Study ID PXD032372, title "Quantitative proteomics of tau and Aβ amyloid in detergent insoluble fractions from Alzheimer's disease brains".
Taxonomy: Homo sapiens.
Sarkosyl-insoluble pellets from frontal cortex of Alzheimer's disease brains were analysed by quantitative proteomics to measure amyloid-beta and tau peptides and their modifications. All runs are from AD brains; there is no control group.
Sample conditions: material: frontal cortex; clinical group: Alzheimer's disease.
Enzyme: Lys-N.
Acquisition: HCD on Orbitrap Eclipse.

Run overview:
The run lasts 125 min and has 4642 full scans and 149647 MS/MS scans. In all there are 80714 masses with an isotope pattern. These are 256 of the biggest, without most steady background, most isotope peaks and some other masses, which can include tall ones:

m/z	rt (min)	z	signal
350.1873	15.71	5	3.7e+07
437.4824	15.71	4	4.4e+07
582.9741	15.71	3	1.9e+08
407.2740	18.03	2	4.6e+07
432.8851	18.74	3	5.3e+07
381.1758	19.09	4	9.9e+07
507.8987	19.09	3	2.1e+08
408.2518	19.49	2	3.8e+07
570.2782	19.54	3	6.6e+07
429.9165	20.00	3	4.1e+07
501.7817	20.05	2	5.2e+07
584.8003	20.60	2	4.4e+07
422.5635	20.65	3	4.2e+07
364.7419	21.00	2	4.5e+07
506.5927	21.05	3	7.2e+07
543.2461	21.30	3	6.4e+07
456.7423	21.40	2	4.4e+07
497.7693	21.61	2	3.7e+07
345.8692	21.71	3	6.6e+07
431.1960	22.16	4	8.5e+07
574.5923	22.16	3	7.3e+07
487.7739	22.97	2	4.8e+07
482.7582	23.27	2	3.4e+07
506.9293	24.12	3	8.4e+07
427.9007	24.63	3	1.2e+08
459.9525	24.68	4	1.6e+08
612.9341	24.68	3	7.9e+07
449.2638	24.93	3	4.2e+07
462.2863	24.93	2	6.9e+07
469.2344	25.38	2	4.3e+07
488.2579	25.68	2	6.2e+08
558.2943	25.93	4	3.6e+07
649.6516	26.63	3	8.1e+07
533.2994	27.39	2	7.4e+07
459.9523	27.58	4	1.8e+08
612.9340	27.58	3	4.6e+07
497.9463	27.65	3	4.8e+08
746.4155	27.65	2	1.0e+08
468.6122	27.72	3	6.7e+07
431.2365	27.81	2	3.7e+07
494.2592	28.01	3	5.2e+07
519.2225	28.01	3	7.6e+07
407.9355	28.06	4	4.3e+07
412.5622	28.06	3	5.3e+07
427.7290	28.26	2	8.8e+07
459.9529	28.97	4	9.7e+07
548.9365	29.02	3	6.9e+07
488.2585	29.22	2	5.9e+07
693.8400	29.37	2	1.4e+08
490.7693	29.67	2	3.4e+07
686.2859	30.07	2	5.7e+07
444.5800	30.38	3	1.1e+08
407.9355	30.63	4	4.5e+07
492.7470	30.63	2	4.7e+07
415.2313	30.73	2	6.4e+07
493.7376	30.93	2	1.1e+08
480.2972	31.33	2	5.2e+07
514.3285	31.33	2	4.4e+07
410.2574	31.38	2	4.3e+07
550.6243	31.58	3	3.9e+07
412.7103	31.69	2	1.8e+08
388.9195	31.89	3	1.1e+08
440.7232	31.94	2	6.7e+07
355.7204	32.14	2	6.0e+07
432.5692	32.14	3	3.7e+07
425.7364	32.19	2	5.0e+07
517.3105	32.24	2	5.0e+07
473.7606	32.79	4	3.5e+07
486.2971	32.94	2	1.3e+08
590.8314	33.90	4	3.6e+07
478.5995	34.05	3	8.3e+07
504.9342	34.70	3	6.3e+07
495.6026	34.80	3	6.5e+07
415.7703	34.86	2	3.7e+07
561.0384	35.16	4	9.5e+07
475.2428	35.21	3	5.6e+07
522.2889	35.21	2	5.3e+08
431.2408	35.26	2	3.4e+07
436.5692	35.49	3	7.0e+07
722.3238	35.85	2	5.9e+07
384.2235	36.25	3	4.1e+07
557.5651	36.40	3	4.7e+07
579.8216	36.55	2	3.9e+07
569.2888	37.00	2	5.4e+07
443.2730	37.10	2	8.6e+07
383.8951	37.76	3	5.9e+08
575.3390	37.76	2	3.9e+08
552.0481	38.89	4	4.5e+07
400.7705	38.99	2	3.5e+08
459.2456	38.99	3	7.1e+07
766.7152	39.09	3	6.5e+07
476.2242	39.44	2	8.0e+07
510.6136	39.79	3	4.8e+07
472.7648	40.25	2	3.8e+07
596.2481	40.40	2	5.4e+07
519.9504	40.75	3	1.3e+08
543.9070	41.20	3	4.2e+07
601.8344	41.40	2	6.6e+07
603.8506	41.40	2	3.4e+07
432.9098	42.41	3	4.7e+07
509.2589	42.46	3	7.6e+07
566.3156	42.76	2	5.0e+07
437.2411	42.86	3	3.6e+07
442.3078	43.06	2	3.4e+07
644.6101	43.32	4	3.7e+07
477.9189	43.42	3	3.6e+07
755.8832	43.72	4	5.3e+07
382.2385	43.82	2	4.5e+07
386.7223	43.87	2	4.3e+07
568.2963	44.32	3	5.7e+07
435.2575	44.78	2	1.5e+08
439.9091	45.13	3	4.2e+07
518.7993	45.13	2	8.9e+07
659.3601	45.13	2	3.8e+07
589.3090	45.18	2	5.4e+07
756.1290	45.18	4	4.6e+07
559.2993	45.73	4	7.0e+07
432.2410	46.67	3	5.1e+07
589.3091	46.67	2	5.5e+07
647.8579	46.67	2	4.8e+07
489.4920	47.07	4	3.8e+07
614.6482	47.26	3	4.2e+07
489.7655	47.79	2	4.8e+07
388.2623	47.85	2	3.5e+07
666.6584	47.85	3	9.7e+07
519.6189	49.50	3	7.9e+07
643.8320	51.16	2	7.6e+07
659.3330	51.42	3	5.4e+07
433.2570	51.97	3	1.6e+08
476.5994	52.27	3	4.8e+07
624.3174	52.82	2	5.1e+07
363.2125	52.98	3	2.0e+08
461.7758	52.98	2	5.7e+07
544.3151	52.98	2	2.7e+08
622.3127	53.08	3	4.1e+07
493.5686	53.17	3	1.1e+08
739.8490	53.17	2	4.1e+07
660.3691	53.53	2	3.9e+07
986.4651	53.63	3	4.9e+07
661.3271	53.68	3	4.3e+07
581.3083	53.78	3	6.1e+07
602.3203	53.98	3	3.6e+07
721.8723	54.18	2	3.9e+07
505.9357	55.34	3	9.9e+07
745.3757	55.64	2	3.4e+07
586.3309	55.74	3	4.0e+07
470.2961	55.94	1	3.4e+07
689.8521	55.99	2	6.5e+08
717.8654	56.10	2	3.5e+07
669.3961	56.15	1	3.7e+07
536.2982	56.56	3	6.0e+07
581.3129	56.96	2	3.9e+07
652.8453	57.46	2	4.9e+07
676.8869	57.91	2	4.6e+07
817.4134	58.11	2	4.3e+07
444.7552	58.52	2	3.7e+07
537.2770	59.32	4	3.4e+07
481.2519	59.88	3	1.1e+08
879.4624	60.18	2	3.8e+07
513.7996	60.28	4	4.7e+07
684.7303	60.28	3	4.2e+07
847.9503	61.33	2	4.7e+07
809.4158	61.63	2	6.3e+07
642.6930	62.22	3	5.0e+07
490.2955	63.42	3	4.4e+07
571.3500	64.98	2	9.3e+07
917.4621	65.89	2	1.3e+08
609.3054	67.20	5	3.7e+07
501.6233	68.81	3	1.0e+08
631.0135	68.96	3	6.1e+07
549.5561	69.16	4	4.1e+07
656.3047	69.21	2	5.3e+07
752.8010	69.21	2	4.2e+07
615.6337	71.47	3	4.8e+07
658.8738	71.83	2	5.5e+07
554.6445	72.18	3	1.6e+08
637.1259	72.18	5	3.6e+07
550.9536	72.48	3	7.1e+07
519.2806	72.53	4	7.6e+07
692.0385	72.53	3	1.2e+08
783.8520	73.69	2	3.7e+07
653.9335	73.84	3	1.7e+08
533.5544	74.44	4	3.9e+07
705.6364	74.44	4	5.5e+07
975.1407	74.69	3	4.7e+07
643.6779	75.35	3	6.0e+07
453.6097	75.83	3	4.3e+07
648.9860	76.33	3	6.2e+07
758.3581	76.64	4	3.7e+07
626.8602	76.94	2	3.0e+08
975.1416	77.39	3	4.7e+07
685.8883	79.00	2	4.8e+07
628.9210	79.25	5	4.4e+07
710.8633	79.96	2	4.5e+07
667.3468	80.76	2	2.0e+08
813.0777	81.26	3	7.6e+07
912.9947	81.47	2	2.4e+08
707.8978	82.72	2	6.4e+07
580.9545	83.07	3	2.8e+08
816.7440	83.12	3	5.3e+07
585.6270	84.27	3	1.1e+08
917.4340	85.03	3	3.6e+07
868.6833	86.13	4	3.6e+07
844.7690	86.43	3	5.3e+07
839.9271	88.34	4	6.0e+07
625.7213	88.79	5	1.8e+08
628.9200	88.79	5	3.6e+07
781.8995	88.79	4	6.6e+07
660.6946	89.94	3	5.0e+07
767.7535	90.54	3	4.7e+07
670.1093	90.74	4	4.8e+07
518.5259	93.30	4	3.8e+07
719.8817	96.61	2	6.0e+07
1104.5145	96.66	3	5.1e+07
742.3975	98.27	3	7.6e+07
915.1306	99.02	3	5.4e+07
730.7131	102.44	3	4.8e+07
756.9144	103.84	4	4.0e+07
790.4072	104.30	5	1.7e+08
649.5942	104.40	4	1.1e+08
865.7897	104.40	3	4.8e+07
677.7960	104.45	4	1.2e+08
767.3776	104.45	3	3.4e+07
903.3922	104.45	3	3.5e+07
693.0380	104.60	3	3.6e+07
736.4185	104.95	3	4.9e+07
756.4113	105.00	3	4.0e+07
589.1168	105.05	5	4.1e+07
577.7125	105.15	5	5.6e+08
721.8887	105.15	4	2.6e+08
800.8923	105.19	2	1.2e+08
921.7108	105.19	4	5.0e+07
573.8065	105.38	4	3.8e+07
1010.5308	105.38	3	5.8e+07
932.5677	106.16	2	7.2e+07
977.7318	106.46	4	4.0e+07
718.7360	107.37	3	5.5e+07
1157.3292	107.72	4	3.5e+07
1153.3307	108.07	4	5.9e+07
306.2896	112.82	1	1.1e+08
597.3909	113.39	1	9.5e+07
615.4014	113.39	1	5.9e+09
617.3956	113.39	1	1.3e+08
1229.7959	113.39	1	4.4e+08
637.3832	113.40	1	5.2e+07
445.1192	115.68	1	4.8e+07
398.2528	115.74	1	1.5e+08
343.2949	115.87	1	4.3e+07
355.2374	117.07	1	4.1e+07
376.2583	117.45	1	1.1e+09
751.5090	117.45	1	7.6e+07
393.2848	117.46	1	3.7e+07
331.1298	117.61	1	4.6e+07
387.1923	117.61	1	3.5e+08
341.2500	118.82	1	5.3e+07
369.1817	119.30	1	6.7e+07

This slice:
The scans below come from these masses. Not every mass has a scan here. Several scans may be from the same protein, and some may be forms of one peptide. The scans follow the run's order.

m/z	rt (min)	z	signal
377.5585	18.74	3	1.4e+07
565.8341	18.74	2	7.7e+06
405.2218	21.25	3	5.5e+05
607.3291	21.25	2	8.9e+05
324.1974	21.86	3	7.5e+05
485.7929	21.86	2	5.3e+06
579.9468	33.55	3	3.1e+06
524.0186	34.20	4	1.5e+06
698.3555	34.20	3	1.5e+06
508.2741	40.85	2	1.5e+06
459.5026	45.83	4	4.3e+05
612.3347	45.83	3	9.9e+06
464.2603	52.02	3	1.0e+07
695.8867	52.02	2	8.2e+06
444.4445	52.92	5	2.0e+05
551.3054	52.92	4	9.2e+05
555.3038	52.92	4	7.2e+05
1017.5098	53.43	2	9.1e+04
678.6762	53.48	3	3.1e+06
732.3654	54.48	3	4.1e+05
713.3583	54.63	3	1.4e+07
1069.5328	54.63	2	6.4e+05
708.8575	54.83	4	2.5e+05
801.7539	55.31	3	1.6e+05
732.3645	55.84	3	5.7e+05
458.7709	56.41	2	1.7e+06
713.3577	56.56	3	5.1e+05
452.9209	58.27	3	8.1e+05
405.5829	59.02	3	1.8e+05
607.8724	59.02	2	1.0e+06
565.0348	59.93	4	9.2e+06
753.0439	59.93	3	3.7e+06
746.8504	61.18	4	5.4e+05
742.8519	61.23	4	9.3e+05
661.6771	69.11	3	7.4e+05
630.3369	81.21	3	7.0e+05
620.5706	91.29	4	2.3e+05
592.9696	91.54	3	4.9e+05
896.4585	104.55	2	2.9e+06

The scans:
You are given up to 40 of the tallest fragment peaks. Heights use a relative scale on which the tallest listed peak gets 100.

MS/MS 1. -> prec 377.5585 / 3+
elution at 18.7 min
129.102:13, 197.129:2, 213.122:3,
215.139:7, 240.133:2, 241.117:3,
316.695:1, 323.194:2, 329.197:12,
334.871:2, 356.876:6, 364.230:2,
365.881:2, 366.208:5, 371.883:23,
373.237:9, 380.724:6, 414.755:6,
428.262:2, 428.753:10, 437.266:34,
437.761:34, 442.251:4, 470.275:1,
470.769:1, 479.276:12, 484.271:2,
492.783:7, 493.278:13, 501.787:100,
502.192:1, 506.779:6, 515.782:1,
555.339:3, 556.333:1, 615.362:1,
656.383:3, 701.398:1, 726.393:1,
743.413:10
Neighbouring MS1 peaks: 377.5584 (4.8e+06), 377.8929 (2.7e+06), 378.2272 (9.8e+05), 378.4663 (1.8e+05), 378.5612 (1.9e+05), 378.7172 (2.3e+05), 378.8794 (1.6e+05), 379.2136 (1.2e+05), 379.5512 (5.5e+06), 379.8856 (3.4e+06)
Peak identities:
- y6++, 380.72
- y7++, 437.27
- y8++, 501.79
- b7++, 414.76
- y3-NH3, 442.25
- y4-NH3, 555.34
- y5-NH3, 656.38
- y6-NH3, 743.41
- y7-H2O++, 428.26
- y7-NH3++, 428.75
- y8-H2O++, 492.78
- y8-NH3++, 493.28
- b2-H2O, 240.13
- b2-NH3, 241.12
- precursor-NH3+++, 371.88
- int(TL-H2O), 197.13
- int(TL), 215.14
Possible peptides: {"KELSTLRRQ": "99%"}
From: Spectrin alpha chain, non-erythrocytic 1 (SPTAN1, Q13813)

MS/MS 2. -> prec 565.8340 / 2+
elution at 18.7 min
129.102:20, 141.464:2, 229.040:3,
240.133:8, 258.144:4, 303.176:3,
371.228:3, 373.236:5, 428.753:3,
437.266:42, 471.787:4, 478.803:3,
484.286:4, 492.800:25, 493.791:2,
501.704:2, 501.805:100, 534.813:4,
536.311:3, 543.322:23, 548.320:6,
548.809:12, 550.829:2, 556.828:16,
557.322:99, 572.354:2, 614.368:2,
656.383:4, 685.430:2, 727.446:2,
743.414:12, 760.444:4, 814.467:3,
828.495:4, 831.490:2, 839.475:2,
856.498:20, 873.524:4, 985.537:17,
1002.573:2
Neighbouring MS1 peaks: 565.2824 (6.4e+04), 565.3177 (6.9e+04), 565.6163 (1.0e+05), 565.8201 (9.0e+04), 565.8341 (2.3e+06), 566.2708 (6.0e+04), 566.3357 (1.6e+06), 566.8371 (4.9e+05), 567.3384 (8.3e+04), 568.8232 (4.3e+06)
Peak identities:
- y2, 303.18
- y4, 572.35
- y6, 760.44
- y7, 873.52
- y7++, 437.27
- y8, 1002.57
- b2, 258.14
- b3, 371.23
- b7, 828.50
- b8++, 492.80
- y5-NH3, 656.38
- y6-NH3, 743.41
- y7-NH3, 856.50
- y7-NH3++, 428.75
- y8-NH3, 985.54
- b2-H2O, 240.13
- b8-NH3++, 484.29
- precursor-H2O++, 556.83
- precursor-NH3++, 557.32
Possible peptides: {"KELSTLRRQ": "99%"}
From: Spectrin alpha chain, non-erythrocytic 1 (SPTAN1, Q13813)

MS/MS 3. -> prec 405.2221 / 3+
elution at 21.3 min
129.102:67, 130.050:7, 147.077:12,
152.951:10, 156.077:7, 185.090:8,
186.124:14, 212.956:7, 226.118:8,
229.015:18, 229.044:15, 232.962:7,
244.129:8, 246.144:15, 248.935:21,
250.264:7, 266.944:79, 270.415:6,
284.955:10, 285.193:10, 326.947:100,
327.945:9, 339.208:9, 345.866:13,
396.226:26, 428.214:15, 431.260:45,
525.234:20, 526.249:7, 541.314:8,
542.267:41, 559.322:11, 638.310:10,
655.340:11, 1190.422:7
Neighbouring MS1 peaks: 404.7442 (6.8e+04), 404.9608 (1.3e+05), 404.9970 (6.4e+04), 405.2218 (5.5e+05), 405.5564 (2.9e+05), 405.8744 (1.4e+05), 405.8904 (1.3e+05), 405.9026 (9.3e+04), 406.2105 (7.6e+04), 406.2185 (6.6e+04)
Peak identities:
- y1, 147.08
- y2, 246.14
- y4, 431.26
- y5, 559.32
- b2, 244.13
- b4, 428.21
- b6, 655.34
- y1-NH3, 130.05
- b2-H2O, 226.12
- b5-NH3, 525.23
- b6-NH3, 638.31
- int(GKV), 285.19
Possible peptides: {"KDPSNLQGKVQ": "99%"}
From: Spectrin alpha chain, non-erythrocytic 1 (SPTAN1, Q13813)

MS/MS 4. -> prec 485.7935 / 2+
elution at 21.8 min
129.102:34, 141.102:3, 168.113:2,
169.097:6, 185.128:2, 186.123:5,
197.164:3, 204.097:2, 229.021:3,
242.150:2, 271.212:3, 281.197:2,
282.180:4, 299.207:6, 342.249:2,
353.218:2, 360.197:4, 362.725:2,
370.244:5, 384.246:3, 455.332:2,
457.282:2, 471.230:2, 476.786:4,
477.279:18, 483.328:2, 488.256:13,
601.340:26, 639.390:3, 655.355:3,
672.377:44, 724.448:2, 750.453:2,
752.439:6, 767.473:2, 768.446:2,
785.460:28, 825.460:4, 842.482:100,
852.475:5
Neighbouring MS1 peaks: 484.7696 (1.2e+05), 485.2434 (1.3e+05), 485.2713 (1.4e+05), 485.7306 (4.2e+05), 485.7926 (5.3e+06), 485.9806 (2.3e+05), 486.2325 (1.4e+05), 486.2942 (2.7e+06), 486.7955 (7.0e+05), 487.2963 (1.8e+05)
Peak identities:
- y2, 204.10
- y3, 360.20
- y4, 488.26
- y5, 601.34
- y6, 672.38
- y7, 785.46
- y8, 842.48
- b2, 186.12
- b3, 299.21
- b4, 370.24
- b5, 483.33
- b7++, 384.25
- y4-NH3, 471.23
- y6-NH3, 655.36
- y8-NH3, 825.46
- b2-H2O, 168.11
- b2-NH3, 169.10
- b3-H2O, 281.20
- b3-NH3, 282.18
- b4-NH3, 353.22
- b7-NH3, 750.45
- a3, 271.21
- a4, 342.25
- a5, 455.33
- precursor-H2O++, 476.79
- precursor-NH3++, 477.28
- int(LA), 185.13
- int(LQ), 242.15
Possible peptides: {"KGLALQRQG": "99%"}
From: Spectrin alpha chain, non-erythrocytic 1 (SPTAN1, Q13813)

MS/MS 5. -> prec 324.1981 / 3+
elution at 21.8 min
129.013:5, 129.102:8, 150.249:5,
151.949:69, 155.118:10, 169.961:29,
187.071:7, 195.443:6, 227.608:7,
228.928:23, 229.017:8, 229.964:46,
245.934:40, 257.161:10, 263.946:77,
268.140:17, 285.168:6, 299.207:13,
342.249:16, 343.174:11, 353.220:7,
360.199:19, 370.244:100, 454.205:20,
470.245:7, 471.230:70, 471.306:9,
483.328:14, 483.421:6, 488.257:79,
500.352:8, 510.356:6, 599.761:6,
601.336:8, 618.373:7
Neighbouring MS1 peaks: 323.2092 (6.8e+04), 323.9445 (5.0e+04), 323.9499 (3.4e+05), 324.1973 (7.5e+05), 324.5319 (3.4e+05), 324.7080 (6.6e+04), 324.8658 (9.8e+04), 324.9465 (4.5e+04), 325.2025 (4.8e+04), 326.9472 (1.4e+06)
Same neutral mass as scan 4, in a different charge state and at about the same time. Recurring here: scan 4's b3, b4, b5, y3, y4 and y5.
Peak identities:
- y3, 360.20
- y4, 488.26
- y5, 601.34
- b3, 299.21
- b4, 370.24
- b5, 483.33
- y2-NH3, 187.07
- y3-NH3, 343.17
- y4-H2O, 470.25
- y4-NH3, 471.23
- b4-NH3, 353.22
- a4, 342.25
- int(QR), 285.17
Possible peptides: {"KGLALQRQG": "99%"}
From: Spectrin alpha chain, non-erythrocytic 1 (SPTAN1, Q13813)

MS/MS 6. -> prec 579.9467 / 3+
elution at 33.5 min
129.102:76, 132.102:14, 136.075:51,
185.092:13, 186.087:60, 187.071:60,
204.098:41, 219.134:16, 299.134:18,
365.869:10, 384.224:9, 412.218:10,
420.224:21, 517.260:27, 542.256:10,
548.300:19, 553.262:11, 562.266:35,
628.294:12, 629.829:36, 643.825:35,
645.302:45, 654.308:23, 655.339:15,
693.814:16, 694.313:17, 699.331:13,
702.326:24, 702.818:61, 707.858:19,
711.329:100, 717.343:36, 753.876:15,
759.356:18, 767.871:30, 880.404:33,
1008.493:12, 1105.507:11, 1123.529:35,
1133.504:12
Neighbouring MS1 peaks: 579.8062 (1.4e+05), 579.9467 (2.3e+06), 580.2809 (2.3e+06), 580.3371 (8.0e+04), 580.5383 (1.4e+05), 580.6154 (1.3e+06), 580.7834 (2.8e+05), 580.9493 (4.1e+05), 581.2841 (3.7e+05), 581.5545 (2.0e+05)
Peak identities:
- y2, 204.10
- b5, 517.26
- b7, 717.34
- b8, 880.40
- b9, 1008.49
- b10, 1123.53
- b10++, 562.27
- b12++, 654.31
- b13++, 711.33
- b14++, 767.87
- y2-H2O, 186.09
- y2-NH3, 187.07
- b4-H2O, 384.22
- b6-H2O, 628.29
- b7-H2O, 699.33
- b10-H2O, 1105.51
- b10-H2O++, 553.26
- b12-H2O++, 645.30
- b13-H2O++, 702.33
- b13-NH3++, 702.82
- b14-NH3++, 759.36
- int(PS), 185.09
- int(PSN), 299.13
- int(PSNL), 412.22
- Y immonium, 136.08
Possible peptides: {"KTATDEAYKDPSNLQG": "99%"}
From: Spectrin alpha chain, non-erythrocytic 1 (SPTAN1, Q13813)

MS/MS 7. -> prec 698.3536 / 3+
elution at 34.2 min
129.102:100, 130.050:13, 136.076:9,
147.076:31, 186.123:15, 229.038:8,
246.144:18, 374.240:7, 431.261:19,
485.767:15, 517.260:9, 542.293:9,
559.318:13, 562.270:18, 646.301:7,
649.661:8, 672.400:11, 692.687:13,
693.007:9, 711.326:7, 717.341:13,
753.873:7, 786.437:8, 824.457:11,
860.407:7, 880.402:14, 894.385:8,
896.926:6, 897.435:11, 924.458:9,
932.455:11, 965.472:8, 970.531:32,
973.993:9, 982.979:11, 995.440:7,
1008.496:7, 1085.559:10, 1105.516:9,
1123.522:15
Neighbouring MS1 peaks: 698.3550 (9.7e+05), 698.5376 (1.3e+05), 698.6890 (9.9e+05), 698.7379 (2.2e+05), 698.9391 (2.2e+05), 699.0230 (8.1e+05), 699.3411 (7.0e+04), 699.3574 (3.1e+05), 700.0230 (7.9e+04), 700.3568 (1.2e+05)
Against scan 6, the neutral mass is about 355.22 Da heavier. Shared peaks include that scan's b5, b7, b8, b9, b10, b10++ and b13++. Moved by the same mass: that scan's y2 to 559.32 (y5 here).
Peak identities:
- y1, 147.08
- y2, 246.14
- y3, 374.24
- y4, 431.26
- y5, 559.32
- y6, 672.40
- y7, 786.44
- y9, 970.53
- y9++, 485.77
- y10, 1085.56
- y16++, 896.93
- y17++, 932.46
- y18++, 982.98
- b5, 517.26
- b6, 646.30
- b7, 717.34
- b8, 880.40
- b9, 1008.50
- b10, 1123.52
- b10++, 562.27
- b13++, 711.33
- b16++, 860.41
- b17++, 924.46
- b18++, 973.99
- y1-NH3, 130.05
- y5-NH3, 542.29
- b10-H2O, 1105.52
- b18-NH3++, 965.47
- int(GK), 186.12
- Y immonium, 136.08
- y16++ iso1, 897.44
Possible peptides: {"KTATDEAYKDPSNLQGKVQ": "99%"}
From: Spectrin alpha chain, non-erythrocytic 1 (SPTAN1, Q13813)

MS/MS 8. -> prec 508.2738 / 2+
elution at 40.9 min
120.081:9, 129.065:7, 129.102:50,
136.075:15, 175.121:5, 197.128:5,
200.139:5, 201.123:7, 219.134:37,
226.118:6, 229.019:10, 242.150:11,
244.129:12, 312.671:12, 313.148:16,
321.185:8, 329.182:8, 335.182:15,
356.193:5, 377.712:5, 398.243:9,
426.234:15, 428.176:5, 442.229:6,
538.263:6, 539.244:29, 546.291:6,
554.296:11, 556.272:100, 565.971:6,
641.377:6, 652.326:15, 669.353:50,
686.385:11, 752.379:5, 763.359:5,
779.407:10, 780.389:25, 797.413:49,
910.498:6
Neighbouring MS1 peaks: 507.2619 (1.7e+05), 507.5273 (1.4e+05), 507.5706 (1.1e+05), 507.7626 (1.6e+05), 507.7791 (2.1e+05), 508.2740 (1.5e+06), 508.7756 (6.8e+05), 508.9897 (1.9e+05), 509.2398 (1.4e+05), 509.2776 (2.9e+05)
Peak identities:
- y2, 219.13
- b2, 244.13
- b4, 442.23
- b5, 556.27
- b6, 669.35
- b6++, 335.18
- b7, 797.41
- b8, 910.50
- y2-H2O, 201.12
- y3-H2O, 329.18
- b2-H2O, 226.12
- b5-H2O, 538.26
- b5-NH3, 539.24
- b6-NH3, 652.33
- b7-H2O, 779.41
- b7-NH3, 780.39
- int(IQ), 242.15
- int(PTN), 313.15
- int(NIQ), 356.19
- int(PTNI), 426.23
- int(DPTN), 428.18
- int(PTNIQ), 554.30
Possible peptides: {"KDPTNIQLS": "99%"}
From: a variant or close relative of Spectrin alpha chain, non-erythrocytic 1 (SPTAN1, Q13813)

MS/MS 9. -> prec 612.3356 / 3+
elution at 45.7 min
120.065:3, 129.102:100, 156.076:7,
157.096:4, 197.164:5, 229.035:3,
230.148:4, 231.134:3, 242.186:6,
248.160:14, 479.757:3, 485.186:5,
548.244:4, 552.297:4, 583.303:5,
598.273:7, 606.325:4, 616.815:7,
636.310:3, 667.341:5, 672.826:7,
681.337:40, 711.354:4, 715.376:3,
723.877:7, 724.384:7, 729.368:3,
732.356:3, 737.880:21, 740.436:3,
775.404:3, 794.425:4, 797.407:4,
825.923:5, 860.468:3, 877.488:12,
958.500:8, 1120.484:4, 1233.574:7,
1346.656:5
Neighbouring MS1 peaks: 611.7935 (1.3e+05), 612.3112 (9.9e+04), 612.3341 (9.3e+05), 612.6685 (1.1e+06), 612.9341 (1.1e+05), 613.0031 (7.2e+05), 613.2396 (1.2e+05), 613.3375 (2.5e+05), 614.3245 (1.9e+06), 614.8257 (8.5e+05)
Peak identities:
- y1, 120.07
- y2, 248.16
- y8, 958.50
- y8++, 479.76
- y13++, 797.41
- b2, 242.19
- b7, 877.49
- b9++, 552.30
- b10++, 616.82
- b11++, 681.34
- b12++, 737.88
- b13++, 794.43
- y2-H2O, 230.15
- y2-NH3, 231.13
- y12-NH3++, 732.36
- b7-NH3, 860.47
- b11-NH3++, 672.83
- b12-NH3++, 729.37
- precursor-H2O+++, 606.33
- int(PEEE), 485.19
- int(PEEEL), 598.27
- int(PEEELI), 711.35
Possible peptides: {"KLIQEQHPEEELIKT": "99%"}
From: Spectrin alpha chain, non-erythrocytic 1 (SPTAN1, Q13813)

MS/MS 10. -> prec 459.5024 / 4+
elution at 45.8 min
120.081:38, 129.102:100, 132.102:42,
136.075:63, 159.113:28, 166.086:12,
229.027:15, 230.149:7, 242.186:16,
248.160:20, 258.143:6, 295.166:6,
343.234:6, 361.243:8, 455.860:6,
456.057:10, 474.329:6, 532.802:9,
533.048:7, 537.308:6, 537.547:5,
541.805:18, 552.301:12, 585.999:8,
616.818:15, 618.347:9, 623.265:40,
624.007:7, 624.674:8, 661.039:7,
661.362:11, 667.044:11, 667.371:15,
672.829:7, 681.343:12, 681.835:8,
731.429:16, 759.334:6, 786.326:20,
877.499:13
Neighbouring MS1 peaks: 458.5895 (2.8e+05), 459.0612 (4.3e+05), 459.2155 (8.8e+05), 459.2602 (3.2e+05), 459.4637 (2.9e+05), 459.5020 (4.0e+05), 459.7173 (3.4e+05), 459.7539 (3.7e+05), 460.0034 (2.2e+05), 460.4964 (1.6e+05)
Same neutral mass as scan 9, at another charge and at about the same time. Shared peaks include scan 9's b2, b7, b9++, b10++, b11++ and y2.
Peak identities:
- y2, 248.16
- y3, 361.24
- y4, 474.33
- b2, 242.19
- b7, 877.50
- b9++, 552.30
- b10++, 616.82
- b11++, 681.34
- y2-H2O, 230.15
- y3-H2O, 343.23
- b11-NH3++, 672.83
Possible peptides: {"KLIQEQHPEEELIKT": "99%"}
From: Spectrin alpha chain, non-erythrocytic 1 (SPTAN1, Q13813)

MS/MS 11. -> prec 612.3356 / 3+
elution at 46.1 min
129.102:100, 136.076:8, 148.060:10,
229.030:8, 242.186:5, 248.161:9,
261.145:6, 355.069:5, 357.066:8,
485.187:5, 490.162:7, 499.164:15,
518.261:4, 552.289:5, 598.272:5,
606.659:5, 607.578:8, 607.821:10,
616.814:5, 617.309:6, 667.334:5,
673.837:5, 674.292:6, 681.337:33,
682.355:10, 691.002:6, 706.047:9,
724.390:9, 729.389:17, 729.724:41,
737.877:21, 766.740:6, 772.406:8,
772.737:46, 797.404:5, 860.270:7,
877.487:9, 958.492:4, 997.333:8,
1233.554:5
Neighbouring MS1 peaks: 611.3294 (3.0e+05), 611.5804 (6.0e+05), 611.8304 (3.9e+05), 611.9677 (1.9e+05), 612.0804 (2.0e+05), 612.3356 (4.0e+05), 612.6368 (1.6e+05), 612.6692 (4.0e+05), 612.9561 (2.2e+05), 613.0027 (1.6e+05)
The same precursor as scan 9 and at about the same time. The peaks in common include that scan's b7, b9++, b10++, b11++, b12++, y2, y8 and y13++.
Peak identities:
- y2, 248.16
- y8, 958.49
- y13++, 797.40
- b2, 242.19
- b7, 877.49
- b9++, 552.29
- b10++, 616.81
- b11++, 681.34
- b12++, 737.88
- precursor-NH3+++, 606.66
- int(PEEE), 485.19
- int(PEEEL), 598.27
Possible peptides: {"KLIQEQHPEEELIKT": "99%"}
From: Spectrin alpha chain, non-erythrocytic 1 (SPTAN1, Q13813)

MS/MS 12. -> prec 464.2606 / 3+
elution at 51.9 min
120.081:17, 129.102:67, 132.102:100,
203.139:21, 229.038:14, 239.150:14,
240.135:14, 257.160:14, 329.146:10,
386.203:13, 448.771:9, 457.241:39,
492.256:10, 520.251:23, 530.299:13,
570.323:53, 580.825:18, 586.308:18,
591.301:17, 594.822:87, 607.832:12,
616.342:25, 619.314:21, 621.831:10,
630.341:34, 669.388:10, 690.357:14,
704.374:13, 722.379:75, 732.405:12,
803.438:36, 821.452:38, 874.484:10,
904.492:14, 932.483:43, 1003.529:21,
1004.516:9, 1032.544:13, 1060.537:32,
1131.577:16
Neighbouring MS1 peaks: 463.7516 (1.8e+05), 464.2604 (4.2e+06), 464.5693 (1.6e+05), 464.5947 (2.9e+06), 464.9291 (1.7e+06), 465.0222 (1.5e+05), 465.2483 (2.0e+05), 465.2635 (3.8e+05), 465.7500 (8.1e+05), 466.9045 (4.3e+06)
Peak identities:
- y1, 132.10
- y2, 203.14
- y6, 722.38
- y7, 821.45
- b2, 257.16
- b3, 386.20
- b4, 457.24
- b5, 570.32
- b6, 669.39
- b8++, 448.77
- b9++, 530.30
- b10++, 594.82
- b11++, 630.34
- y6-H2O, 704.37
- y7-H2O, 803.44
- b2-H2O, 239.15
- b2-NH3, 240.14
- b2-H2O++, 120.08
- b10-NH3++, 586.31
- b11-NH3++, 621.83
- int(QEA), 329.15
- int(ARYE), 520.25
Possible peptides: {"KQEALVARYEAL": "99%"}
From: Spectrin alpha chain, non-erythrocytic 1 (SPTAN1, Q13813)

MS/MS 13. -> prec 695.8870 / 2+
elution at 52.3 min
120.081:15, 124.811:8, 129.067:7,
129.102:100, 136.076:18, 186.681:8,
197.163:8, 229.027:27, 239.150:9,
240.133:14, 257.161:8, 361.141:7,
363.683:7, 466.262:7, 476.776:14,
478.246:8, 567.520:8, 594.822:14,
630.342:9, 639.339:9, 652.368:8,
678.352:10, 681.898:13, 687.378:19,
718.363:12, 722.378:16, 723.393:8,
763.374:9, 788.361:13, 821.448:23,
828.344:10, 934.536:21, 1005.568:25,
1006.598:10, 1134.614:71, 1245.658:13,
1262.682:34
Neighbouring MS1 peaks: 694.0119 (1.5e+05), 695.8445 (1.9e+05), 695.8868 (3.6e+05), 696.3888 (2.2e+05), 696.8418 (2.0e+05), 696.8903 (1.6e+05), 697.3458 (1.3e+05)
The same neutral mass as scan 12, in a different charge state and at about the same time. Shared peaks include that scan's b2, b10++, b11++, y6 and y7.
Peak identities:
- y6, 722.38
- y7, 821.45
- y8, 934.54
- y9, 1005.57
- y10, 1134.61
- y11, 1262.68
- b2, 257.16
- b10++, 594.82
- b11++, 630.34
- y11-NH3, 1245.66
- b2-H2O, 239.15
- b2-NH3, 240.13
- b6-NH3, 652.37
- precursor-NH3++, 687.38
- Y immonium, 136.08
Possible peptides: {"KQEALVARYEAL": "99%"}
From: Spectrin alpha chain, non-erythrocytic 1 (SPTAN1, Q13813)

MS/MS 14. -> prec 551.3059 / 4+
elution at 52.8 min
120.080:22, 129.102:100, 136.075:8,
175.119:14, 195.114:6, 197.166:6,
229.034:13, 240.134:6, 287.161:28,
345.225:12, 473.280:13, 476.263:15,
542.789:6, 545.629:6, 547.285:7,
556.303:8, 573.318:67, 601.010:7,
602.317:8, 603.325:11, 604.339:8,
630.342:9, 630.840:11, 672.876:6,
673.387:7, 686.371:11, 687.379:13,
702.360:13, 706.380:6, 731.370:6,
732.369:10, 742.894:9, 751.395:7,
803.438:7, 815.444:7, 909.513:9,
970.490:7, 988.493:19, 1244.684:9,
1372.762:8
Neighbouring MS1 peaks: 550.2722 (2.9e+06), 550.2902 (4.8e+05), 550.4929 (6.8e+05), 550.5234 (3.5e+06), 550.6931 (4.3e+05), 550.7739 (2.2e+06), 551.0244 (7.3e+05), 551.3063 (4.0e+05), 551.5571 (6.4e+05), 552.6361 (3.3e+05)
Peak identities:
- y1, 175.12
- y3, 345.23
- y4, 476.26
- y5, 573.32
- y5++, 287.16
- y6, 702.36
- b11++, 630.34
- b12, 1372.76
- b14++, 815.44
- b2-NH3, 240.13
- b2-H2O++, 120.08
- Y immonium, 136.08
- b11++ iso1, 630.84
Possible peptides: {"KQEALVARYEALKEPMVAR": "90%"}
From: Spectrin alpha chain, non-erythrocytic 1 (SPTAN1, Q13813)

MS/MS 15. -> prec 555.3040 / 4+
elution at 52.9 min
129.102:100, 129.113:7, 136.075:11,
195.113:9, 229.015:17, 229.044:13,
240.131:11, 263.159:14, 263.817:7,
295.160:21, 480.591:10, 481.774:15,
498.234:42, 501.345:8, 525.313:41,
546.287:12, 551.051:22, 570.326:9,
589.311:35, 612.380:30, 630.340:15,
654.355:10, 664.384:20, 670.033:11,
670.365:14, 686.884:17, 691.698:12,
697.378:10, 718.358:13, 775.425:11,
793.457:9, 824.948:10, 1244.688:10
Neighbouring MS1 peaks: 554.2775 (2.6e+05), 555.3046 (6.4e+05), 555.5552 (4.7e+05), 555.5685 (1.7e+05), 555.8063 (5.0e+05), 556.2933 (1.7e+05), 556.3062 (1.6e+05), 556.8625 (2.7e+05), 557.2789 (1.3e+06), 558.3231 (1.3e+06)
Relative to scan 14, the neutral mass is about 15.99 Da heavier. Shared peaks include scan 14's b11++. Shifted by that mass, divided by the ion's charge: that scan's y5 to 589.31, y5++ to 295.16, y6 to 718.36.
Peak identities:
- y5, 589.31
- y5++, 295.16
- y6, 718.36
- y14++, 824.95
- y18+++, 697.38
- b5, 570.33
- b11++, 630.34
- b12++, 686.88
- y5-CH4SO, 525.31
- y5-CH4SO++, 263.16
- y6-CH4SO, 654.36
- b2-NH3, 240.13
- precursor-NH3++++, 551.05
- R immonium, 129.11
- Y immonium, 136.08
Possible peptides: {"KQEALVARYEALKEPM[Oxidation]VAR": "90%"}
From: Spectrin alpha chain, non-erythrocytic 1 (SPTAN1, Q13813)

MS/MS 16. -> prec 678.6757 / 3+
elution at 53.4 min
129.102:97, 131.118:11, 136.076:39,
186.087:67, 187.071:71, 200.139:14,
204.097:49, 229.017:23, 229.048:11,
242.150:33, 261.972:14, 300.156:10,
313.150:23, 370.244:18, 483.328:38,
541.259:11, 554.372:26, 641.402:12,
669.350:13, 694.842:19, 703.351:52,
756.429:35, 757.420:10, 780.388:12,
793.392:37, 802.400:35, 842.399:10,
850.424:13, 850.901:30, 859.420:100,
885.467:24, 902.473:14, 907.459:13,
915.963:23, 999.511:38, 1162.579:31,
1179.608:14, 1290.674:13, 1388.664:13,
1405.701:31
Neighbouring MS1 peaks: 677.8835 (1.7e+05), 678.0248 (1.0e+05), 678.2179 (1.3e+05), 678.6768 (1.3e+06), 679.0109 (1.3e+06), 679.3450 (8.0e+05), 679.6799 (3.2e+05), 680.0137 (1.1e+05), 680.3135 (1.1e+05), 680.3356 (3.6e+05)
Peak identities:
- y2, 204.10
- b3, 370.24
- b4, 483.33
- b5, 554.37
- b6, 641.40
- b7, 756.43
- b8, 885.47
- b9, 999.51
- b10, 1162.58
- b11, 1290.67
- b12, 1405.70
- b12++, 703.35
- b14++, 802.40
- b15++, 859.42
- b16++, 915.96
- y2-H2O, 186.09
- y2-NH3, 187.07
- y3-NH3, 300.16
- b12-NH3, 1388.66
- b12-NH3++, 694.84
- b14-H2O++, 793.39
- b15-H2O++, 850.42
- b15-NH3++, 850.90
- b16-NH3++, 907.46
- int(LQ), 242.15
- int(PTN), 313.15
- Y immonium, 136.08
Possible peptides: {"KLQIASDENYKDPTNLQG": "99%"}
From: Spectrin alpha chain, non-erythrocytic 1 (SPTAN1, Q13813)

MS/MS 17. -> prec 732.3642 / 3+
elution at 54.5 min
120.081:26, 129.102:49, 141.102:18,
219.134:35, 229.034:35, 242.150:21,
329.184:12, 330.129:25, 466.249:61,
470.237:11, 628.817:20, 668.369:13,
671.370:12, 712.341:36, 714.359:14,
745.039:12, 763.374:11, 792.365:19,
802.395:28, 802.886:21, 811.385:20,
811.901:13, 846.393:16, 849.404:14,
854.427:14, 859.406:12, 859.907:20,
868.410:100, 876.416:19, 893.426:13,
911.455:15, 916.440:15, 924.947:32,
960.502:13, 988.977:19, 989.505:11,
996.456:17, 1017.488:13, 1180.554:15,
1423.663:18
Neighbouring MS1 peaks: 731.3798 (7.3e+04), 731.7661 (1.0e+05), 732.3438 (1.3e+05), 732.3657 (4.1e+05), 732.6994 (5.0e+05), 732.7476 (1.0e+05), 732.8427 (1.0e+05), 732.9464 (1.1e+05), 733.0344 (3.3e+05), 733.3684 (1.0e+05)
Peak identities: no assignments
Possible peptides: unidentified

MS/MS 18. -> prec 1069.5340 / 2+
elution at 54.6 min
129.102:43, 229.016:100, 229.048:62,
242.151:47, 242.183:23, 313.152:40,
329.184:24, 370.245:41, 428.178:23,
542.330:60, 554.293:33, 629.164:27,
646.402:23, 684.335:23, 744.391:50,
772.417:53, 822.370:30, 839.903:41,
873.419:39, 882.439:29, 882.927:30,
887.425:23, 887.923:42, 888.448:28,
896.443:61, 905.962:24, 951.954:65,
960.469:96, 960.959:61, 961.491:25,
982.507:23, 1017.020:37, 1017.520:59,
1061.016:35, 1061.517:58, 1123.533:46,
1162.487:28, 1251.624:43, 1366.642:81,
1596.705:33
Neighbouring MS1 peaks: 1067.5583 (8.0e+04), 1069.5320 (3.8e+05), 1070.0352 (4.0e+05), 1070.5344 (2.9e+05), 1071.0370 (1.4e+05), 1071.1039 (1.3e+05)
Peak identities:
- y7, 772.42
- b2, 242.18
- b3, 370.25
- b5, 542.33
- b7, 744.39
- b8, 873.42
- b9, 960.47
- b10, 1123.53
- b11, 1251.62
- b12, 1366.64
- b15++, 839.90
- b16++, 896.44
- b18++, 1017.02
- y3-H2O, 329.18
- b16-H2O++, 887.43
- b16-NH3++, 887.92
- b17-NH3++, 951.95
- precursor-NH3++, 1061.02
- int(LQ), 242.15
- int(PTN), 313.15
- int(DPTN), 428.18
- int(PTNIQ), 554.29
- b18++ iso1, 1017.52
- precursor-NH3++ iso1, 1061.52
Possible peptides: {"KLQTASDESYKDPTNIQLS": "99%"}
From: a variant or close relative of Spectrin alpha chain, non-erythrocytic 1 (SPTAN1, Q13813)

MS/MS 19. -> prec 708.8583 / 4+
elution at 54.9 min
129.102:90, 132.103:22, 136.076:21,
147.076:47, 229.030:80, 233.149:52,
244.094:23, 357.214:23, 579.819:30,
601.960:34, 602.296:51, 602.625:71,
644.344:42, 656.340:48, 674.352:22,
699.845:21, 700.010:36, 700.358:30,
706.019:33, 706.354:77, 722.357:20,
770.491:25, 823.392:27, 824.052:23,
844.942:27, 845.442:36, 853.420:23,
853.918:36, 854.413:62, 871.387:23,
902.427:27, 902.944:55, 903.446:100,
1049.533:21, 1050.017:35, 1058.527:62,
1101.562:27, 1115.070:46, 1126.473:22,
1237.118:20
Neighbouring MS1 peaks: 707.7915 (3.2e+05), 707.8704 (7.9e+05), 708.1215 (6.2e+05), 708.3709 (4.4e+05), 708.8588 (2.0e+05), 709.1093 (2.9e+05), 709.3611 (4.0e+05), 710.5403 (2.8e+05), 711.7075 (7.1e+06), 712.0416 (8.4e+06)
Peak identities:
- y1, 132.10
- y2, 233.15
- y17++, 902.43
- b7, 770.49
- b10++, 579.82
- b11++, 644.34
- b15++, 844.94
- b20++, 1058.53
- b20+++, 706.02
- b21++, 1115.07
- y6-NH3, 700.36
- b20-H2O++, 1049.53
- b20-NH3++, 1050.02
- int(GGE), 244.09
- b20+++ iso1, 706.35
- b15++ iso1, 845.44
Possible peptides: {"KLTRSLAVC[Carbamidomethyl]EESSARPGGESLQDQTL": "90%"}
From: Isoform 2 of cAMP-regulated phosphoprotein 21 (ARPP21, Q9UBL0-2)

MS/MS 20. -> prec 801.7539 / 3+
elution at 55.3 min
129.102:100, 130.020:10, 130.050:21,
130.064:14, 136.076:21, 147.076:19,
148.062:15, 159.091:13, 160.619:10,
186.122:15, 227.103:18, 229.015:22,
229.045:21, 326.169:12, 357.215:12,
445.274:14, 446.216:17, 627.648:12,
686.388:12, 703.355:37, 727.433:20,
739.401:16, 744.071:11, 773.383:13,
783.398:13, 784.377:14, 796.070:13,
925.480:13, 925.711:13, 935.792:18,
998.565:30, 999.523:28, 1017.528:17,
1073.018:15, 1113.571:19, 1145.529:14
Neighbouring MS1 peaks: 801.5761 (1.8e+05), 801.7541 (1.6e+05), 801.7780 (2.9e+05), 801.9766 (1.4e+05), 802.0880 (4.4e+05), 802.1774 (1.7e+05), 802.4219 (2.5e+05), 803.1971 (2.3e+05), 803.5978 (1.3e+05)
Peak identities:
- y1, 147.08
- y4, 445.27
- y9, 998.57
- y10, 1113.57
- y18++, 1017.53
- b9, 999.52
- b12++, 703.36
- y1-NH3, 130.05
- y19-NH3++, 1073.02
- b7-NH3, 739.40
- b10-NH3, 1145.53
- precursor-NH3+++, 796.07
- Y immonium, 136.08
Possible peptides: {"KLQIASDENYKDPTNLQGKLQ": "90%"}
From: Spectrin alpha chain, non-erythrocytic 1 (SPTAN1, Q13813)

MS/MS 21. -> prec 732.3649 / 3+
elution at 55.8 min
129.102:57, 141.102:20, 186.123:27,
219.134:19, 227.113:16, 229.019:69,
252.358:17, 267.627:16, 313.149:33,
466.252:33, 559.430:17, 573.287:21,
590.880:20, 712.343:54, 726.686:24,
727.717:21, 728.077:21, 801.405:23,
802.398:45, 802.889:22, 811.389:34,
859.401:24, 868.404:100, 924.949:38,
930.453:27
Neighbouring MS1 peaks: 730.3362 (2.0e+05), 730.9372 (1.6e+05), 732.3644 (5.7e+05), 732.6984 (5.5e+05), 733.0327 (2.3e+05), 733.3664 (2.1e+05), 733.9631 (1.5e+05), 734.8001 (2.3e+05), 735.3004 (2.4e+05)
Peak identities:
- y2, 219.13
- b7, 801.41
- b8, 930.45
- b12++, 712.34
- b14++, 811.39
- b15++, 868.40
- b16++, 924.95
- b14-H2O++, 802.40
- b14-NH3++, 802.89
- b15-H2O++, 859.40
- precursor-NH3+++, 726.69
- int(PTN), 313.15
Possible peptides: {"KLQTASD[Carbamidomethyl]ESYKDPTNIQLS": "15%", "K[Carbamidomethyl]LQTASDESYKDPTNIQLS": "5%", "[Carbamidomethyl]-KLQTASDESYKDPTNIQLS": "5%"}
These differ only in where the modification sits.
From: a variant or close relative of Spectrin alpha chain, non-erythrocytic 1 (SPTAN1, Q13813), if the peptide is right

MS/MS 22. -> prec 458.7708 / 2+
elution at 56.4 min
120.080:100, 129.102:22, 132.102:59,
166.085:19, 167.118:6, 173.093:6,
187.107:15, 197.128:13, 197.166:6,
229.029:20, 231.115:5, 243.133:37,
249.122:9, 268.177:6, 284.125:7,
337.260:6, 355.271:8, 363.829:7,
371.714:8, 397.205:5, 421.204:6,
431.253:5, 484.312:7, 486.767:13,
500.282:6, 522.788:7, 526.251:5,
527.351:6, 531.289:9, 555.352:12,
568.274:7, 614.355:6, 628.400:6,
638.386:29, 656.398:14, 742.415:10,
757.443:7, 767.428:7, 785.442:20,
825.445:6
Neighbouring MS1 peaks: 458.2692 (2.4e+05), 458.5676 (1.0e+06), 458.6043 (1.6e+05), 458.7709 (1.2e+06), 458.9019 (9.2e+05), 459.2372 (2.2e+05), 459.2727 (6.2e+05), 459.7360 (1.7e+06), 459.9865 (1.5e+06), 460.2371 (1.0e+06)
Peak identities:
- y1, 132.10
- b3, 355.27
- b4, 484.31
- b5, 555.35
- b6, 656.40
- b7, 785.44
- y2-H2O, 243.13
- b3-H2O, 337.26
- b6-H2O, 638.39
- b7-H2O, 767.43
- a6, 628.40
- a7, 757.44
Possible peptides: {"KLLEATEL": "95%"}
From: Spectrin alpha chain, non-erythrocytic 1 (SPTAN1, Q13813)

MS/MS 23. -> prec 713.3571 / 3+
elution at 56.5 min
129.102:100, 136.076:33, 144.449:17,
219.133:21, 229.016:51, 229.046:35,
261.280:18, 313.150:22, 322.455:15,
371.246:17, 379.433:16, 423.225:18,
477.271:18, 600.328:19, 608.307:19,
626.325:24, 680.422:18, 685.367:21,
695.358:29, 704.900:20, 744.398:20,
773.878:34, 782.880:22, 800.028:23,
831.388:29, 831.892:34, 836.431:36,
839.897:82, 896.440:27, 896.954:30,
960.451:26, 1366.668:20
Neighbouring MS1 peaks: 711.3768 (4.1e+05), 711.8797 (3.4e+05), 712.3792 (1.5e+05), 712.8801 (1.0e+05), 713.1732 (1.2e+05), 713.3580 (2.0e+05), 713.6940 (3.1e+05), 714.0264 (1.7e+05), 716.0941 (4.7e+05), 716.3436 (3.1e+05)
Same neutral mass as scan 18, in a different charge state, but 2 min later. Shared peaks include that scan's b7, b9, b12, b15++ and b16++.
Peak identities:
- y2, 219.13
- b7, 744.40
- b9, 960.45
- b11++, 626.33
- b12, 1366.67
- b14++, 782.88
- b15++, 839.90
- b16++, 896.44
- b14-H2O++, 773.88
- b15-NH3++, 831.39
- int(PTN), 313.15
- Y immonium, 136.08
- b15-NH3++ iso1, 831.89
Possible peptides: {"KLQTASDESYKDPTNIQLS": "90%"}
From: a variant or close relative of Spectrin alpha chain, non-erythrocytic 1 (SPTAN1, Q13813)

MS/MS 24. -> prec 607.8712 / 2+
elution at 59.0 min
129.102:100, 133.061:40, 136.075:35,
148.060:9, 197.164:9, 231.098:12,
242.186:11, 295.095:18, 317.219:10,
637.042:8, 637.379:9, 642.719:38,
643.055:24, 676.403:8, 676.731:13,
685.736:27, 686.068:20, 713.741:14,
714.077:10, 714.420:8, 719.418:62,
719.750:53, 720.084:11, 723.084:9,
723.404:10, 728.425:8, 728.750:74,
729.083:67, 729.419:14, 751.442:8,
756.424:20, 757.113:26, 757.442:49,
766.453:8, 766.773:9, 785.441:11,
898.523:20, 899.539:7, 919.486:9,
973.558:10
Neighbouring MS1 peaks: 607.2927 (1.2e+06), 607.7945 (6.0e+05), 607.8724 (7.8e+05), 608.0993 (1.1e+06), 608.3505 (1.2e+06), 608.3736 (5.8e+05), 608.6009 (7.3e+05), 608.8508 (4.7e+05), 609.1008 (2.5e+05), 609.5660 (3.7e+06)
Peak identities:
- y3, 317.22
- y9, 973.56
- b2, 242.19
- b7, 785.44
- b8, 898.52
- a7, 757.44
Possible peptides: {"KLLEATELKGI": "90%"}
From: Spectrin alpha chain, non-erythrocytic 1 (SPTAN1, Q13813)

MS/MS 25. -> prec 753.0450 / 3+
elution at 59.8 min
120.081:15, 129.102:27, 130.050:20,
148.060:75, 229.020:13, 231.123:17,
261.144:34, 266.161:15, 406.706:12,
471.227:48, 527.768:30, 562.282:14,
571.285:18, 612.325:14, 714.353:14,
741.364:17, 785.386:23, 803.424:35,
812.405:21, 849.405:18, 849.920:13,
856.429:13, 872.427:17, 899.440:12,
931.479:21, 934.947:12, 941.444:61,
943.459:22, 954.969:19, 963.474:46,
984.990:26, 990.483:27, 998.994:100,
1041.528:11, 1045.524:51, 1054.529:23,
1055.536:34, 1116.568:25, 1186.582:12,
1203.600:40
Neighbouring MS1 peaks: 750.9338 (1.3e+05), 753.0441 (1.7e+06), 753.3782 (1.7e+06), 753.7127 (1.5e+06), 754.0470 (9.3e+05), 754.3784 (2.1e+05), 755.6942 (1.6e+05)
Peak identities:
- y1, 148.06
- y2, 261.14
- y7, 803.42
- y8, 931.48
- y9, 1045.52
- y10, 1116.57
- y11, 1203.60
- b2, 266.16
- b5, 612.33
- b6, 741.36
- b7, 812.41
- b7++, 406.71
- b8, 941.44
- b8++, 471.23
- b9, 1054.53
- b9++, 527.77
- b10++, 571.29
- b17++, 963.47
- b18++, 998.99
- b19++, 1055.54
- y1-H2O, 130.05
- y13-H2O++, 714.35
- b10-H2O++, 562.28
- b17-NH3++, 954.97
- b18-NH3++, 990.48
- F immonium, 120.08
Possible peptides: {"KHQAFEAELSANQSRIDALE": "99%"}
From: Spectrin alpha chain, non-erythrocytic 1 (SPTAN1, Q13813)

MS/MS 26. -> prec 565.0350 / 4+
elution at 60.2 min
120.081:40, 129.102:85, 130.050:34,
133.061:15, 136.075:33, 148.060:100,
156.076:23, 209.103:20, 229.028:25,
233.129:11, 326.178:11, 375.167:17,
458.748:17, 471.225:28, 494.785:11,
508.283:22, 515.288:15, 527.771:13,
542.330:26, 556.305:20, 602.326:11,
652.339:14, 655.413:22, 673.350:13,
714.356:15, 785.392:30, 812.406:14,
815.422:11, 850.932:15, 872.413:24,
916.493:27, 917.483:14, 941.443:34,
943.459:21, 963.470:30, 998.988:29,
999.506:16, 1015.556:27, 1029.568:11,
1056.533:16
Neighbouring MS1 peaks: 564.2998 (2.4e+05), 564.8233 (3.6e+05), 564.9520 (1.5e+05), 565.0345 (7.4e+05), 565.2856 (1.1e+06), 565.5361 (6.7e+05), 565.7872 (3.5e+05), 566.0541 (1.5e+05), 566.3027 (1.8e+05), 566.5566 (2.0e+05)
Same neutral mass as scan 25, at another charge and at about the same time. Shared peaks include scan 25's b7, b8, b8++, b9++, b17++, b18++ and y1.
Peak identities:
- y1, 148.06
- b4++, 233.13
- b7, 812.41
- b8, 941.44
- b8++, 471.23
- b9++, 527.77
- b17++, 963.47
- b18++, 998.99
- y1-H2O, 130.05
- y13-H2O++, 714.36
- F immonium, 120.08
Possible peptides: {"KHQAFEAELSANQSRIDALE": "90%"}
From: Spectrin alpha chain, non-erythrocytic 1 (SPTAN1, Q13813)

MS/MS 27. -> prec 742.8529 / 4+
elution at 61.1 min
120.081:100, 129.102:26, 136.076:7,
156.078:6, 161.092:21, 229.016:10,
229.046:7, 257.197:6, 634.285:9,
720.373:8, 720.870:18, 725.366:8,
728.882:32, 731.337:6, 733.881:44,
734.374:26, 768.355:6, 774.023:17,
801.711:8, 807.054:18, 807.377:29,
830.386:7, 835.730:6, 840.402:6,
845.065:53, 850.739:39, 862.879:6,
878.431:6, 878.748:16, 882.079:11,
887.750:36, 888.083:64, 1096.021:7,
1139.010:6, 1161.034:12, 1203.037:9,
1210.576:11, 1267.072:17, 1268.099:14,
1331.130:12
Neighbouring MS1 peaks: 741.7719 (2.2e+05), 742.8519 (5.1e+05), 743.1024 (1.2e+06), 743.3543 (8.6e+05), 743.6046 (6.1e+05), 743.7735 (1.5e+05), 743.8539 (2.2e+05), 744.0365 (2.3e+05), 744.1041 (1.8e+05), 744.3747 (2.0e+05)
Peak identities:
- y2, 161.09
- y14++, 807.38
- b2, 257.20
- b2++, 129.10
- b18++, 1096.02
- b19+++, 774.02
- b20+++, 807.05
- b21++, 1267.07
- b21+++, 845.07
- b22++, 1331.13
- b22+++, 887.75
- b10-NH3++, 634.29
- F immonium, 120.08
- b22+++ iso1, 888.08
Possible peptides: {"KKFEEFQTDMAAHEERVNEVNQFAA": "90%"}
From: Spectrin alpha chain, non-erythrocytic 1 (SPTAN1, Q13813)

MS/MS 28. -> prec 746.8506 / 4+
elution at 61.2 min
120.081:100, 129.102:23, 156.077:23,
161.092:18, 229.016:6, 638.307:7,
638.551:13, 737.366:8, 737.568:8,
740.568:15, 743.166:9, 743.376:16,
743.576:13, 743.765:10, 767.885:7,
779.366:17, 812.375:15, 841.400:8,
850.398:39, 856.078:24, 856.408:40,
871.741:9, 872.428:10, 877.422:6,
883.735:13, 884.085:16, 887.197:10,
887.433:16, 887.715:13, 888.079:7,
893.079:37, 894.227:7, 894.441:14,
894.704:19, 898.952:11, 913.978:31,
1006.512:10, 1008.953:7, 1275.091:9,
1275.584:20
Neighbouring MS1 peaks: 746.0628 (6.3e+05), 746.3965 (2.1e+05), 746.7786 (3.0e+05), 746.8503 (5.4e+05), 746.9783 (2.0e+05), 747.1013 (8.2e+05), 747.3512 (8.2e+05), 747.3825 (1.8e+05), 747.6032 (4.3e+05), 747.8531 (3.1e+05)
Against scan 27, this peptide measures about 15.99 Da heavier. Shared peaks include scan 27's b2++ and y2. Moved by the same mass, divided by the ion's charge: scan 27's b19+++ to 779.37, b20+++ to 812.38, b21++ to 1275.09, b21+++ to 850.40, b22+++ to 893.08.
Peak identities:
- y2, 161.09
- b2++, 129.10
- b19+++, 779.37
- b20+++, 812.38
- b21++, 1275.09
- b21+++, 850.40
- b22+++, 893.08
- F immonium, 120.08
- b21++ iso1, 1275.58
Possible peptides: {"KKFEEFQTDM[Oxidation]AAHEERVNEVNQFAA": "90%"}
From: Spectrin alpha chain, non-erythrocytic 1 (SPTAN1, Q13813)

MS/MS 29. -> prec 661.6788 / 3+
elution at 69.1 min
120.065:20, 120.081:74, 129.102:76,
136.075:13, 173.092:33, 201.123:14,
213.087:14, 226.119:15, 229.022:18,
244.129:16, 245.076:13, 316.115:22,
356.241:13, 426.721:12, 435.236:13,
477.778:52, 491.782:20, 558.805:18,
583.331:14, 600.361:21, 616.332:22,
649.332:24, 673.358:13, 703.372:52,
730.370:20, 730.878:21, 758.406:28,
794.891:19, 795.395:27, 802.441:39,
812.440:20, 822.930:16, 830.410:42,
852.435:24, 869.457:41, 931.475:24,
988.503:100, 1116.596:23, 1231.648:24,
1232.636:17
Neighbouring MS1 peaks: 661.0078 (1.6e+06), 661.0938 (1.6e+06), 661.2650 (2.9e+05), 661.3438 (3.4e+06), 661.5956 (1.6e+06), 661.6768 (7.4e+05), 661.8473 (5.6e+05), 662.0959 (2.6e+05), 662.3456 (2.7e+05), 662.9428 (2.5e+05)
Peak identities:
- y1, 120.07
- b17++, 931.48
- y2-H2O, 173.09
- F immonium, 120.08
Possible peptides: {"KSLSAQEEKITALDEFAT selected as M+2": "55%"}
From: Spectrin alpha chain, non-erythrocytic 1 (SPTAN1, Q13813), if the peptide is right

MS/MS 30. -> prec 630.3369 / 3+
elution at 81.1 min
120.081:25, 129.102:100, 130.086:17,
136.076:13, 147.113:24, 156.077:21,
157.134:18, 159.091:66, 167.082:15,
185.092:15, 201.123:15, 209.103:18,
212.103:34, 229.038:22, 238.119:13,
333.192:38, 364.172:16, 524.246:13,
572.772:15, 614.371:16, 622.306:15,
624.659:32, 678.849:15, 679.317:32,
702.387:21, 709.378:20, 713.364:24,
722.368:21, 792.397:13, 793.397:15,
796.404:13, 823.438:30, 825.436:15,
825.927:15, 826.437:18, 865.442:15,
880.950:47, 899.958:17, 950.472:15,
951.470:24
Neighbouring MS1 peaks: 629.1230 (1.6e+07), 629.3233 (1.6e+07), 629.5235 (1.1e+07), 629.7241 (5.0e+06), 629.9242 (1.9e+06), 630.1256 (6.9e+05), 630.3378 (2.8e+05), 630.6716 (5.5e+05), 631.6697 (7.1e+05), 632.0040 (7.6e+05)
Peak identities:
- y1, 147.11
- y2, 333.19
- y12++, 709.38
- y14++, 823.44
- y15++, 880.95
- b10++, 572.77
- b11++, 622.31
- b12++, 678.85
- b13++, 722.37
- y1-H2O, 129.10
- y1-NH3, 130.09
- b13-H2O++, 713.36
- precursor-NH3+++, 624.66
- W immonium, 159.09
Possible peptides: {"KDEVAARMNEVISLWK": "99%"}
From: Spectrin alpha chain, non-erythrocytic 1 (SPTAN1, Q13813)
Probably mixed in: KKVADALTNAVAHVDDM[Oxidation]PNALSALSDLHAH, 5+, precursor 628.92. Ions: y1 156.08, y3 364.17, y6 679.32, y7 792.40, y9 950.47

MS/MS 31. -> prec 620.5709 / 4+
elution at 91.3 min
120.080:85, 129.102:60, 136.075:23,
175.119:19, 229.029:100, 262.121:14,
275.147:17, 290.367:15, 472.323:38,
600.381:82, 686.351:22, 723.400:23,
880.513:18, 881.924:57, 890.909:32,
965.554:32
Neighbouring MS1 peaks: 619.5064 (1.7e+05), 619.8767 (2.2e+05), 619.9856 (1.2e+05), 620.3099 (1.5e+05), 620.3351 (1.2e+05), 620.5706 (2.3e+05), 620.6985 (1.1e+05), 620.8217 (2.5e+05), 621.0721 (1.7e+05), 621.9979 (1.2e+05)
Peak identities:
- y1, 175.12
- y4, 472.32
- y5, 600.38
- b16++, 890.91
- F immonium, 120.08
Possible peptides: {"KEQLM[Oxidation]ASDDFGRDLASVQALLR": "60%"}
From: Spectrin alpha chain, non-erythrocytic 1 (SPTAN1, Q13813), if the peptide is right

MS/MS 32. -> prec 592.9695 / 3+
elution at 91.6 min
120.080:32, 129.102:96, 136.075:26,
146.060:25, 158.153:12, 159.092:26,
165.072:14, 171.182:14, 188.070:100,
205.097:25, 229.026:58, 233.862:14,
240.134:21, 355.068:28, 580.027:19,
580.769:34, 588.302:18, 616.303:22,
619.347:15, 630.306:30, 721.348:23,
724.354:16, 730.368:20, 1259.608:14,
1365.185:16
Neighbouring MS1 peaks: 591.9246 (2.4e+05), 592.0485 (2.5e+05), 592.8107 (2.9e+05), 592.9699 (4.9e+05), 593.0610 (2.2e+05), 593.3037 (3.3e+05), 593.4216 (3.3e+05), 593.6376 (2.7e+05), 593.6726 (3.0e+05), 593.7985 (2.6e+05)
Peak identities:
- y1, 205.10
- b10++, 580.77
- b11, 1259.61
- b11++, 630.31
- b13++, 730.37
- W immonium, 159.09
Possible peptides: {"KDEVAARM[Oxidation]NEVISLW": "90%"}
From: Spectrin alpha chain, non-erythrocytic 1 (SPTAN1, Q13813)

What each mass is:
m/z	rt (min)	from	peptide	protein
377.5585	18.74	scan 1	KELSTLRRQ	SPTAN1
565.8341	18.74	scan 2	KELSTLRRQ	SPTAN1
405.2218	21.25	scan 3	KDPSNLQGKVQ	SPTAN1
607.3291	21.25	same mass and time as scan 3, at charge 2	KDPSNLQGKVQ	SPTAN1
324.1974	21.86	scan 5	KGLALQRQG	SPTAN1
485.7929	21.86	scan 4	KGLALQRQG	SPTAN1
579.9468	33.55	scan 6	KTATDEAYKDPSNLQG	SPTAN1
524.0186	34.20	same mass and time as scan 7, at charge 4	KTATDEAYKDPSNLQGKVQ	SPTAN1
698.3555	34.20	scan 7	KTATDEAYKDPSNLQGKVQ	SPTAN1
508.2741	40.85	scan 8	KDPTNIQLS	a variant or close relative of SPTAN1
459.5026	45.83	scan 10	KLIQEQHPEEELIKT	SPTAN1
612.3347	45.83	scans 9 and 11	KLIQEQHPEEELIKT	SPTAN1
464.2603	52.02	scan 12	KQEALVARYEAL	SPTAN1
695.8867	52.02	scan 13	KQEALVARYEAL	SPTAN1
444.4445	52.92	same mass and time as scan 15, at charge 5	KQEALVARYEALKEPM[Oxidation]VAR	SPTAN1
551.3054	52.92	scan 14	KQEALVARYEALKEPMVAR	SPTAN1
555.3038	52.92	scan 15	KQEALVARYEALKEPM[Oxidation]VAR	SPTAN1
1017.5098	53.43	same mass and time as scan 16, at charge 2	KLQIASDENYKDPTNLQG	SPTAN1
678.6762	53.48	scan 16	KLQIASDENYKDPTNLQG	SPTAN1
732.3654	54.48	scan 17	no label	-
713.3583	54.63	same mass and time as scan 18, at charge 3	KLQTASDESYKDPTNIQLS	a variant or close relative of SPTAN1
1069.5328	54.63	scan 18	KLQTASDESYKDPTNIQLS	a variant or close relative of SPTAN1
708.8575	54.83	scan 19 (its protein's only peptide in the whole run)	KLTRSLAVC[Carbamidomethyl]EESSARPGGESLQDQTL	ARPP21 (rests on one peptide)
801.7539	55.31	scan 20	KLQIASDENYKDPTNLQGKLQ	SPTAN1
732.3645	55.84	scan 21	KLQTASD[Carbamidomethyl]ESYKDPTNIQLS (only a guess)	a variant or close relative of SPTAN1, if the peptide is right
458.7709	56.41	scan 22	KLLEATEL	SPTAN1
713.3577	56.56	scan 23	KLQTASDESYKDPTNIQLS	a variant or close relative of SPTAN1
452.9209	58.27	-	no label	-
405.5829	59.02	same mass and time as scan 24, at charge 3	KLLEATELKGI	SPTAN1
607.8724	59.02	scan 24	KLLEATELKGI	SPTAN1
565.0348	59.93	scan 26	KHQAFEAELSANQSRIDALE	SPTAN1
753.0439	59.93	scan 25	KHQAFEAELSANQSRIDALE	SPTAN1
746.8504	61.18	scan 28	KKFEEFQTDM[Oxidation]AAHEERVNEVNQFAA	SPTAN1
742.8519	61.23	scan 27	KKFEEFQTDMAAHEERVNEVNQFAA	SPTAN1
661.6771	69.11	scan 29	KSLSAQEEKITALDEFAT selected as M+2 (uncertain)	SPTAN1, if the peptide is right
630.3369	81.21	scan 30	KDEVAARMNEVISLWK	SPTAN1
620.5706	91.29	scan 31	KEQLM[Oxidation]ASDDFGRDLASVQALLR (uncertain)	SPTAN1, if the peptide is right
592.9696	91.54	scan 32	KDEVAARM[Oxidation]NEVISLW	SPTAN1
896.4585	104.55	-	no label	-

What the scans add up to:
- Scans 1, 2, 3, 4, 5, 6, 7, 8, 9, 10, 11, 12, 13, 14, 15, 16, 18, 20, 22, 23, 24, 25, 26, 27, 28, 30 and 32: 18 peptides of Spectrin alpha chain, non-erythrocytic 1 (SPTAN1, Q13813) or of its close relatives. Scans 21, 29 and 31 may belong here too.